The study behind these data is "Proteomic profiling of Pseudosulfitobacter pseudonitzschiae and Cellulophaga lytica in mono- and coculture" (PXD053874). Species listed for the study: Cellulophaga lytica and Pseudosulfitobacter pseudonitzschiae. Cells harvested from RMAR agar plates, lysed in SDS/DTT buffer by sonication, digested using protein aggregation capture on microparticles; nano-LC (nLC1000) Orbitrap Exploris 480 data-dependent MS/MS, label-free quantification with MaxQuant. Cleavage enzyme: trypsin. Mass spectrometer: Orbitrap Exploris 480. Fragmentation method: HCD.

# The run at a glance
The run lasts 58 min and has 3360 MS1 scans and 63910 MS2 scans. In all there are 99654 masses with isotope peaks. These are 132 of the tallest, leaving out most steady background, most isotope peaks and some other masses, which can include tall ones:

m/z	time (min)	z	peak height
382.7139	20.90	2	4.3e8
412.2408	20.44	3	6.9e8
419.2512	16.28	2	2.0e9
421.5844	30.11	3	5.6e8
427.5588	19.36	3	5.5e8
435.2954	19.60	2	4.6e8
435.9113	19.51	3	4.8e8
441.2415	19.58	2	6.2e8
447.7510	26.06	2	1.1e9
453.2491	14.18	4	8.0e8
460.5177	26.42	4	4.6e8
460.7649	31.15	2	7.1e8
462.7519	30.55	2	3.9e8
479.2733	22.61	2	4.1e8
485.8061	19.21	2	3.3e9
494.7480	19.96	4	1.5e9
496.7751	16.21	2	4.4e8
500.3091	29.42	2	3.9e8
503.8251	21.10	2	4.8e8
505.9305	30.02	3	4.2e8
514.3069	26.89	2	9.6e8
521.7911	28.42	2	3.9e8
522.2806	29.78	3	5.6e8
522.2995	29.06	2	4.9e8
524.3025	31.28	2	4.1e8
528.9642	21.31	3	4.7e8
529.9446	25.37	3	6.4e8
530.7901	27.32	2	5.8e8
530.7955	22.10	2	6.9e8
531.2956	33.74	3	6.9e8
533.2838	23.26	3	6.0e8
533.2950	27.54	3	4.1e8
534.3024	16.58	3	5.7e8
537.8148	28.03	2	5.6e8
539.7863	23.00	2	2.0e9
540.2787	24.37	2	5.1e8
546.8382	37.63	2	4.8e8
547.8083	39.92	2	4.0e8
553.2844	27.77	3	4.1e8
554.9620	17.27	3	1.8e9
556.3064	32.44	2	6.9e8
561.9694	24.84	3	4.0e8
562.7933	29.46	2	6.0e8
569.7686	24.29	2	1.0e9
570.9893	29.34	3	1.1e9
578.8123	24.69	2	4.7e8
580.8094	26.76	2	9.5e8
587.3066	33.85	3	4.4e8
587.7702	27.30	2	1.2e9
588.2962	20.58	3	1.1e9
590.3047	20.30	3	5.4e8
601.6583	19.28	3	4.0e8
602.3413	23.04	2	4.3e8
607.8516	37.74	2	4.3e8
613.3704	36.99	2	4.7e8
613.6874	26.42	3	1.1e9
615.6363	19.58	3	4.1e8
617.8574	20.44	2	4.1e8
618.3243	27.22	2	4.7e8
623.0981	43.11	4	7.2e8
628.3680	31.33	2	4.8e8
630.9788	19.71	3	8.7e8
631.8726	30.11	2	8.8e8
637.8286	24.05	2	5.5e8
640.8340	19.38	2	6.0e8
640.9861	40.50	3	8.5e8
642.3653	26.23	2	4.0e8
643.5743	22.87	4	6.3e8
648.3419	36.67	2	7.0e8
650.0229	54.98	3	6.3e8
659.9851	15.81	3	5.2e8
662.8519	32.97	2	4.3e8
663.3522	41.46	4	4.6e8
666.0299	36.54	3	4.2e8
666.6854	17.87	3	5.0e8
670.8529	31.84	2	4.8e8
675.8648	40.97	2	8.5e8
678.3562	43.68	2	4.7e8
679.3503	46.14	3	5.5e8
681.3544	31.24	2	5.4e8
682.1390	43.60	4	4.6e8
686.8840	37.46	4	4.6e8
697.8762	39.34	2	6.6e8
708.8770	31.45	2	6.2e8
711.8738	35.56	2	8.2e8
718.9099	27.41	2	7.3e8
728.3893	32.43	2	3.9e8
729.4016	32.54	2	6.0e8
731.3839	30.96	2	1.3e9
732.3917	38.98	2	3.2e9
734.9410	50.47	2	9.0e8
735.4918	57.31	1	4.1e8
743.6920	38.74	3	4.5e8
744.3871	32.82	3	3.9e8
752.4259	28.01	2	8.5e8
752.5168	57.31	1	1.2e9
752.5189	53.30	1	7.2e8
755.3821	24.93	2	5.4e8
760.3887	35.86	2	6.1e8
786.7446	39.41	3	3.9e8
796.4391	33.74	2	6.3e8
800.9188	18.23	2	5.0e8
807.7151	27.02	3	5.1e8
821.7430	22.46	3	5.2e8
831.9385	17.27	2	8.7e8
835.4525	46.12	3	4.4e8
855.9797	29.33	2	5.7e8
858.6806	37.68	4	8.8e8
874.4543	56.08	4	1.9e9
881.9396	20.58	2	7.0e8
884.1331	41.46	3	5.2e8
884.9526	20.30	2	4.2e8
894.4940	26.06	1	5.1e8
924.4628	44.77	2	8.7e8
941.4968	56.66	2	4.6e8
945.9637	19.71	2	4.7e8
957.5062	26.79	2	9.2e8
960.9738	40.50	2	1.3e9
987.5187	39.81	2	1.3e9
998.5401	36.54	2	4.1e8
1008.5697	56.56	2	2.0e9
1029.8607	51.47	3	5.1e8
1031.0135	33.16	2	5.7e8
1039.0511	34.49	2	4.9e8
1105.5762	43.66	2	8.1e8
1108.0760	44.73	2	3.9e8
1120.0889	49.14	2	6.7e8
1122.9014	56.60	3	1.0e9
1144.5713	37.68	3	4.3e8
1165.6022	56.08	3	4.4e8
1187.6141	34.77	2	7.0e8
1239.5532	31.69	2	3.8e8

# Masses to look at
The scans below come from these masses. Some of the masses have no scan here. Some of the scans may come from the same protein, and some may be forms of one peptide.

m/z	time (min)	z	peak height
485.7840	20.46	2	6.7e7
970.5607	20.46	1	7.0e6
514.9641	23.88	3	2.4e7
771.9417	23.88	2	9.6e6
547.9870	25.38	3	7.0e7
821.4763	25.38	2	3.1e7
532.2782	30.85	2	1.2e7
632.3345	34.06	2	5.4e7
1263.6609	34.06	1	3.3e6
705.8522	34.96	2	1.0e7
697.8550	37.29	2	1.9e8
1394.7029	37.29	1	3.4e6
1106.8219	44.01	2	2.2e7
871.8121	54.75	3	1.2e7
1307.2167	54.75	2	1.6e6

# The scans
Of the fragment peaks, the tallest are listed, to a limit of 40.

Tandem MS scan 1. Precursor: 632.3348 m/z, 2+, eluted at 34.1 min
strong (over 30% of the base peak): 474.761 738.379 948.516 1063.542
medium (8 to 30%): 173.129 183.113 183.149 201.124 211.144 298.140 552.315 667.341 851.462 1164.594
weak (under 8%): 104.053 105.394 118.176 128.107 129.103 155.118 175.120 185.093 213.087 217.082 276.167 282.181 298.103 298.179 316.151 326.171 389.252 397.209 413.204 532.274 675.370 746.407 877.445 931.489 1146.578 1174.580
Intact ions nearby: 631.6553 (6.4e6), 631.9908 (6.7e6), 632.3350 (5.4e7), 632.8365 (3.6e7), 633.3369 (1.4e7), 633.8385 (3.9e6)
Best candidate: VTDPIADYLTR
Est. probability: 0.99
Ion assignments: 173.13 [a2] | 175.12 [y1] | 183.11 [b2-H2O] | 183.15 [internal PI-CO] | 185.09 [internal DP-CO] | 201.12 [b2] | 211.14 [internal PI] | 213.09 [internal DP] | 217.08 [internal TD] | 276.17 [y2] | 282.18 [internal PIA] | 298.14 [b3-H2O] | 316.15 [b3] | 326.17 [internal DPI] | 389.25 [y3] | 397.21 [internal DPIA] | 413.20 [b4] | 474.76 [y8++] | 532.27 [y9++] | 552.32 [y4] | 667.34 [y5] | 738.38 [y6] | 851.46 [y7] | 931.49 [y8-NH3] | 948.52 [y8] | 1063.54 [y9] | 1146.58 [y10-H2O] | 1164.59 [y10]

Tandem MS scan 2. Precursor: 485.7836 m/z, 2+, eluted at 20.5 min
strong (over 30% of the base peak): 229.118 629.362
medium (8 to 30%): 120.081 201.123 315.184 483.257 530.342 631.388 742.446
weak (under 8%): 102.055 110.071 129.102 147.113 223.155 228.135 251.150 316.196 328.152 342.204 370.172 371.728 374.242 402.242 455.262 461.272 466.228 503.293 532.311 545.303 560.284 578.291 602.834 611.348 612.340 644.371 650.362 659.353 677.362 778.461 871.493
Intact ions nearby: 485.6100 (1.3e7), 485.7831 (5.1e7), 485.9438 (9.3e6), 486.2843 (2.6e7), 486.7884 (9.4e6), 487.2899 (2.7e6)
Best candidate: VEIPASNLK
Est. probability: 0.99
Ion assignments: 102.06 [imm. E] | 129.10 [y1-H2O] | 147.11 [y1] | 201.12 [a2] | 228.14 [internal NL] | 229.12 [b2] | 315.18 [y6++] | 342.20 [b3] | 370.17 [internal PASN] | 371.73 [y7++] | 374.24 [y3] | 461.27 [y4] | 483.26 [internal PASNL] | 532.31 [y5] | 611.35 [y6-H2O] | 612.34 [y6-NH3] | 629.36 [y6] | 742.45 [y7] | 871.49 [y8]

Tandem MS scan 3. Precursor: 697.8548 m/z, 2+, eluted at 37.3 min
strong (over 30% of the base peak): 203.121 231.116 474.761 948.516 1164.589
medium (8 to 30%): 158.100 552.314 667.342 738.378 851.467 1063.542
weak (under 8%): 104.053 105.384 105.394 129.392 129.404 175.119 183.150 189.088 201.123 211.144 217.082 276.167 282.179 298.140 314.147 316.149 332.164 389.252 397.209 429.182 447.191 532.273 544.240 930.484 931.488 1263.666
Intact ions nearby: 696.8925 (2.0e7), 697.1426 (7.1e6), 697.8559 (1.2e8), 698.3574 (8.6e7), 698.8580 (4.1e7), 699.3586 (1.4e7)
Against scan 1, this peptide measures about 131.04 Da heavier. Shared peaks include scan 1's y5, y6, y7, y8, y8++, y9, y9++ and y10. Moved by the same mass: that scan's b2 to 332.16 (b3 here), b3 to 447.19 (b4 here), b4 to 544.24 (b5 here).
Best candidate: MVTDPIADYLTR
Est. probability: 0.99
Ion assignments: 104.05 [imm. M] | 175.12 [y1] | 183.15 [internal PI-CO] | 189.09 [internal TD-CO] | 201.12 [internal VT] | 203.12 [a2] | 211.14 [internal PI] | 217.08 [internal TD] | 231.12 [b2] | 276.17 [y2] | 282.18 [internal PIA] | 298.14 [internal VTD-H2O] | 316.15 [internal VTD] | 332.16 [b3] | 389.25 [y3] | 397.21 [internal DPIA] | 429.18 [b4-H2O] | 447.19 [b4] | 474.76 [y8++] | 532.27 [y9++] | 544.24 [b5] | 552.31 [y4] | 667.34 [y5] | 738.38 [y6] | 851.47 [y7] | 931.49 [y8-NH3] | 948.52 [y8] | 1063.54 [y9] | 1164.59 [y10] | 1263.67 [y11]

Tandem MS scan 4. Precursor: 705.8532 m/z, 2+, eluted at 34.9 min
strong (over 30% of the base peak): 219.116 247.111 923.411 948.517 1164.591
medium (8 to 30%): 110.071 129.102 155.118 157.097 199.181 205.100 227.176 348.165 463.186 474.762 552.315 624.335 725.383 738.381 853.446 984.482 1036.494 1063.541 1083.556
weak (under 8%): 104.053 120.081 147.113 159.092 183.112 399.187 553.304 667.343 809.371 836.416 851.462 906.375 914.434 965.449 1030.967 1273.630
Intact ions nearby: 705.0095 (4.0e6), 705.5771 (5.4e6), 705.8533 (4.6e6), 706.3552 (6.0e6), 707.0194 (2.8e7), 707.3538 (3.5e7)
Against scan 3, the neutral mass is about 16.00 Da heavier. Recurring here: that scan's y4, y5, y6, y7, y8, y8++, y9 and y10. Moved by the same mass: scan 3's b2 to 247.11, b4 to 463.19.
Best candidate: M(ox)VTDPIADYLTR
Est. probability: 0.99
Ion assignments: 104.05 [imm. M] | 183.11 [b2-CH4SO] | 219.12 [a2] | 247.11 [b2] | 399.19 [b4-CH4SO] | 463.19 [b4] | 474.76 [y8++] | 552.32 [y4] | 667.34 [y5] | 738.38 [y6] | 851.46 [y7] | 948.52 [y8] | 1063.54 [y9] | 1164.59 [y10]

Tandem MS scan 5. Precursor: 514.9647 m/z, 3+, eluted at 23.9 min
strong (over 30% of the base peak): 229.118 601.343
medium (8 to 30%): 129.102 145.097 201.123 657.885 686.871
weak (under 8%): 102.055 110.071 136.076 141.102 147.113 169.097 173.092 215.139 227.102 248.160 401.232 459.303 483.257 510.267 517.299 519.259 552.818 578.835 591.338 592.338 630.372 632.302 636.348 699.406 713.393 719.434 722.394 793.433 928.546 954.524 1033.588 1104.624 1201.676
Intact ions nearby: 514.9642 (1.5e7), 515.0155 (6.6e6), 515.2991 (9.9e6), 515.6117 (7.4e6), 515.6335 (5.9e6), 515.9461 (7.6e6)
Against scan 2, this peptide measures about 572.32 Da heavier. Recurring here: scan 2's b2 and y1. Moved by the same mass, divided by the ion's charge: that scan's y4 to 1033.59 (y9 here), y5 to 1104.62 (y10 here), y6 to 1201.68 (y11 here), y6++ to 601.34 (y11++ here), y7++ to 657.89 (y12++ here).
Best candidate: VEIPASNLKTEITK
Est. probability: 0.99
Ion assignments: 102.06 [imm. E] | 129.10 [y1-H2O] | 141.10 [internal PA-CO] | 147.11 [y1] | 169.10 [internal PA] | 201.12 [a2] | 215.14 [internal IT] | 229.12 [b2] | 248.16 [y2] | 401.23 [y11+++] | 483.26 [internal PASNL] | 517.30 [y9++] | 552.82 [y10++] | 591.34 [y5] | 592.34 [y11-H2O++] | 601.34 [y11++] | 657.89 [y12++] | 713.39 [y13-H2O++] | 719.43 [y6] | 928.55 [y8-H2O] | 1033.59 [y9] | 1104.62 [y10] | 1201.68 [y11]

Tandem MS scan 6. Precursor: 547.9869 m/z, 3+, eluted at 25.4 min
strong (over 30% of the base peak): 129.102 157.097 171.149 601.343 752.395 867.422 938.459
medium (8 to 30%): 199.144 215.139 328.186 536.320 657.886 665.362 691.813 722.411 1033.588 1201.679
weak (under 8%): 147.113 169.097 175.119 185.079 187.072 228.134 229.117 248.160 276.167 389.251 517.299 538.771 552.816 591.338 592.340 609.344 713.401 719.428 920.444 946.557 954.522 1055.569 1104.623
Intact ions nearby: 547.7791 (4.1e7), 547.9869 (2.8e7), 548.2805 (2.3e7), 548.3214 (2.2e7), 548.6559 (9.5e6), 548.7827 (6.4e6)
Against scan 5, this peptide measures about 99.07 Da heavier. Recurring here: that scan's y6, y9, y9++, y10, y10++, y11, y11++ and y12++. Moved by the same mass: scan 5's b2 to 328.19 (b3 here).
Best candidate: VVEIPASNLKTEITK
Est. probability: 0.99
Ion assignments: 129.10 [y1-H2O] | 147.11 [y1] | 169.10 [internal PA] | 171.15 [a2] | 199.14 [b2] | 215.14 [internal IT] | 228.13 [internal NL] | 229.12 [internal VE] | 248.16 [y2] | 328.19 [b3] | 517.30 [y9++] | 552.82 [y10++] | 591.34 [y5] | 592.34 [y11-H2O++] | 601.34 [y11++] | 657.89 [y12++] | 713.40 [y13-H2O++] | 719.43 [y6] | 722.41 [y13++] | 946.56 [y8] | 1033.59 [y9] | 1104.62 [y10] | 1201.68 [y11]

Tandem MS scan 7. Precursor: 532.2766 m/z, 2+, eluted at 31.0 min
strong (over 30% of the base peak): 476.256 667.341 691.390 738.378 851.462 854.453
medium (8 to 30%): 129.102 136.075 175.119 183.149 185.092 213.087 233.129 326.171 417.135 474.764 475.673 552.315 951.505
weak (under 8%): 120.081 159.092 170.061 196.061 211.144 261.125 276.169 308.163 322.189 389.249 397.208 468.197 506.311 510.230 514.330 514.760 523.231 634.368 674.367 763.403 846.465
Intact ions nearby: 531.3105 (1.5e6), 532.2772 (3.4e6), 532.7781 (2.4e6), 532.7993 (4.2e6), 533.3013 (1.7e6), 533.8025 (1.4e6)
Compared with scan 1, this peptide measures about 200.12 Da lighter. Recurring here: that scan's y1, y2, y3, y4, y5, y6, y7 and y8++. Shifted by that mass: that scan's b4 to 213.09 (b2 here).
Best candidate: DPIADYLTR
Est. probability: 0.99
Ion assignments: 136.08 [imm. Y] | 175.12 [y1] | 183.15 [internal PI-CO] | 185.09 [a2] | 211.14 [internal PI] | 213.09 [b2] | 276.17 [y2] | 308.16 [b3-H2O] | 326.17 [b3] | 389.25 [y3] | 397.21 [b4] | 474.76 [y8++] | 552.32 [y4] | 667.34 [y5] | 738.38 [y6] | 851.46 [y7]

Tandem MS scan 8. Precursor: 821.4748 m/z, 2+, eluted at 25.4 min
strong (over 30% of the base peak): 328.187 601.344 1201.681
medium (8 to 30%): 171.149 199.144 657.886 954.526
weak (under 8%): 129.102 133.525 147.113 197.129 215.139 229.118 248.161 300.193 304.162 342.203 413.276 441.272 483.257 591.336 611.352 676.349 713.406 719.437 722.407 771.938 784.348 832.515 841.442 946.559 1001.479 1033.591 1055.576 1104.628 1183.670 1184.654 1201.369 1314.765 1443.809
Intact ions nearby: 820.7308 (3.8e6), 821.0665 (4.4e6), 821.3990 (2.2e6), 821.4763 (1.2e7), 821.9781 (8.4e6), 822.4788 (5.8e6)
Same neutral mass as scan 6, in a different charge state and at about the same time. The peaks in common include scan 6's y6, y8, y9, y10, y11, y11++, y12++ and y13++.
Best candidate: VVEIPASNLKTEITK
Est. probability: 0.99
Ion assignments: 129.10 [y1-H2O] | 147.11 [y1] | 171.15 [a2] | 197.13 [internal IT-H2O] | 199.14 [b2] | 215.14 [internal IT] | 229.12 [internal VE] | 248.16 [y2] | 300.19 [a3] | 328.19 [b3] | 342.20 [internal VEI] | 413.28 [a4] | 441.27 [b4] | 483.26 [internal PASNL] | 591.34 [y5] | 601.34 [y11++] | 611.35 [internal PASNLK] | 657.89 [y12++] | 713.41 [y13-H2O++] | 719.44 [y6] | 722.41 [y13++] | 771.94 [y14++] | 832.52 [y7] | 946.56 [y8] | 1033.59 [y9] | 1104.63 [y10] | 1183.67 [y11-H2O] | 1184.65 [y11-NH3] | 1201.68 [y11] | 1314.77 [y12] | 1443.81 [y13]

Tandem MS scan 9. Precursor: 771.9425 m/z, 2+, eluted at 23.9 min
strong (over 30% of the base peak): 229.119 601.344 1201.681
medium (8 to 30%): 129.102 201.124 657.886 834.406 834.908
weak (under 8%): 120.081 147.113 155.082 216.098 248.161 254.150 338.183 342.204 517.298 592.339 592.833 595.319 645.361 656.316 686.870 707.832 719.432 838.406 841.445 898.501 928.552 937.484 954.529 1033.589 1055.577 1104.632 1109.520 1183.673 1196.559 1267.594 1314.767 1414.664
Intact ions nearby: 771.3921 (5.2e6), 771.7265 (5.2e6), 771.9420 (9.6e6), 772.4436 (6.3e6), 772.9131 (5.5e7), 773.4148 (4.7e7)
The same neutral mass as scan 5, in a different charge state and at about the same time. Shared peaks include scan 5's y2, y6, y9, y9++, y10, y11, y11++ and y12++.
Best candidate: VEIPASNLKTEITK
Est. probability: 0.99
Ion assignments: 129.10 [y1-H2O] | 147.11 [y1] | 201.12 [a2] | 229.12 [b2] | 248.16 [y2] | 342.20 [b3] | 517.30 [y9++] | 592.34 [y11-H2O++] | 592.83 [y11-NH3++] | 601.34 [y11++] | 657.89 [y12++] | 719.43 [y6] | 928.55 [y8-H2O] | 1033.59 [y9] | 1104.63 [y10] | 1183.67 [y11-H2O] | 1201.68 [y11] | 1314.77 [y12]

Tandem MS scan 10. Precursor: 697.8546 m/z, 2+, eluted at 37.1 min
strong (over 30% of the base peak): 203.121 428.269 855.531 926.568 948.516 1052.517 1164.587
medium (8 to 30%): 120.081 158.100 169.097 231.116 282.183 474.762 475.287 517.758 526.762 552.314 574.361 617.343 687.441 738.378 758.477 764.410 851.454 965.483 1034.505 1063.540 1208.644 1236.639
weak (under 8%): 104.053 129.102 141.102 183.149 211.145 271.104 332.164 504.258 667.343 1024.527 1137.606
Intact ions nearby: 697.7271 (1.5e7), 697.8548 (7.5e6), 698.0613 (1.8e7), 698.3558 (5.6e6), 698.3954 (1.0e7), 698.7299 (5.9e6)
Same precursor as scan 3 and at about the same time. The peaks in common include that scan's b3, y4, y5, y6, y8, y8++, y9 and y10.
Best candidate: MVTDPIADYLTR
Est. probability: 0.99
Ion assignments: 104.05 [imm. M] | 203.12 [a2] | 231.12 [b2] | 282.18 [internal PIA] | 332.16 [b3] | 474.76 [y8++] | 552.31 [y4] | 667.34 [y5] | 738.38 [y6] | 948.52 [y8] | 1063.54 [y9] | 1164.59 [y10]
Apparently also in the isolation window: SRPYLFSNSLAPAIVGASIK/3 at m/z 697.73, with 475.29 [y5] | 504.26 [b4] | 617.34 [b5] | 687.44 [y7] | 758.48 [y8] | 764.41 [b6] | 855.53 [y9] | 926.57 [y10] | 965.48 [b8] | 1052.52 [b9] | 1236.64 [b11]

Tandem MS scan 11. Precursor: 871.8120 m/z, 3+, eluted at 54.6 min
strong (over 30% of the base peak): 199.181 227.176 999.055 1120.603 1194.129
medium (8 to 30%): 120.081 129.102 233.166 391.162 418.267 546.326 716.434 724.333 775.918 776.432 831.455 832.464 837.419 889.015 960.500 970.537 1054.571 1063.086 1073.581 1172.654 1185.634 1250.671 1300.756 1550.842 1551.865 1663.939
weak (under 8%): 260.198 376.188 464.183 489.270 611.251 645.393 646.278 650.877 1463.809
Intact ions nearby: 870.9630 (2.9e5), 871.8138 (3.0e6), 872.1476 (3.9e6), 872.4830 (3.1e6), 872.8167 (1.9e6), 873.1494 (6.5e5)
Best candidate: ILFDQGYILSYKVIEDAVQGTIK
Est. probability: 0.99
Ion assignments: 120.08 [imm. F] | 129.10 [y1-H2O] | 199.18 [a2] | 227.18 [b2] | 260.20 [y2] | 376.19 [internal LFD] | 391.16 [internal FDQ] | 418.27 [y4] | 489.27 [b4] | 546.33 [y5] | 645.39 [y6] | 650.88 [y12++] | 716.43 [y7] | 775.92 [y14++] | 831.46 [y8] | 832.46 [y15++] | 837.42 [b7] | 889.02 [y16++] | 960.50 [y9] | 970.54 [y17++] | 999.06 [y18++] | 1054.57 [y19-NH3++] | 1063.09 [y19++] | 1073.58 [y10] | 1120.60 [y20++] | 1172.65 [y11] | 1185.63 [y21-NH3++] | 1194.13 [y21++] | 1250.67 [y22++] | 1300.76 [y12] | 1463.81 [y13] | 1550.84 [y14] | 1663.94 [y15]

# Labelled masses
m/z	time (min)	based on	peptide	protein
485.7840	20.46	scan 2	VEIPASNLK	rpsH
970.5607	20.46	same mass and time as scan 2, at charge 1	VEIPASNLK	rpsH
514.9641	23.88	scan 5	VEIPASNLKTEITK	rpsH
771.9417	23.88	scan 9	VEIPASNLKTEITK	rpsH
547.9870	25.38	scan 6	VVEIPASNLKTEITK	rpsH
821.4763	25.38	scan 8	VVEIPASNLKTEITK	rpsH
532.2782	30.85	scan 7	DPIADYLTR	rpsH
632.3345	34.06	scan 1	VTDPIADYLTR	rpsH
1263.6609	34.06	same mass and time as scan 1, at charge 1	VTDPIADYLTR	rpsH
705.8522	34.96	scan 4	M(ox)VTDPIADYLTR	rpsH
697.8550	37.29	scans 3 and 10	MVTDPIADYLTR	rpsH
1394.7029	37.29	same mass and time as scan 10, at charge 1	MVTDPIADYLTR	rpsH
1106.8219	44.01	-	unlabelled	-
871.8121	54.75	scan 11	ILFDQGYILSYKVIEDAVQGTIK	rpsH
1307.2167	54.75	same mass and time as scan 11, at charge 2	ILFDQGYILSYKVIEDAVQGTIK	rpsH

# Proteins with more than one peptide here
- Scans 1, 2, 3, 4, 5, 6, 7, 8, 9, 10 and 11: 7 peptides of Small ribosomal subunit protein uS8 (rpsH, F0RF06). These scans cover residues 1-12 and 23-60 of its 132 residues.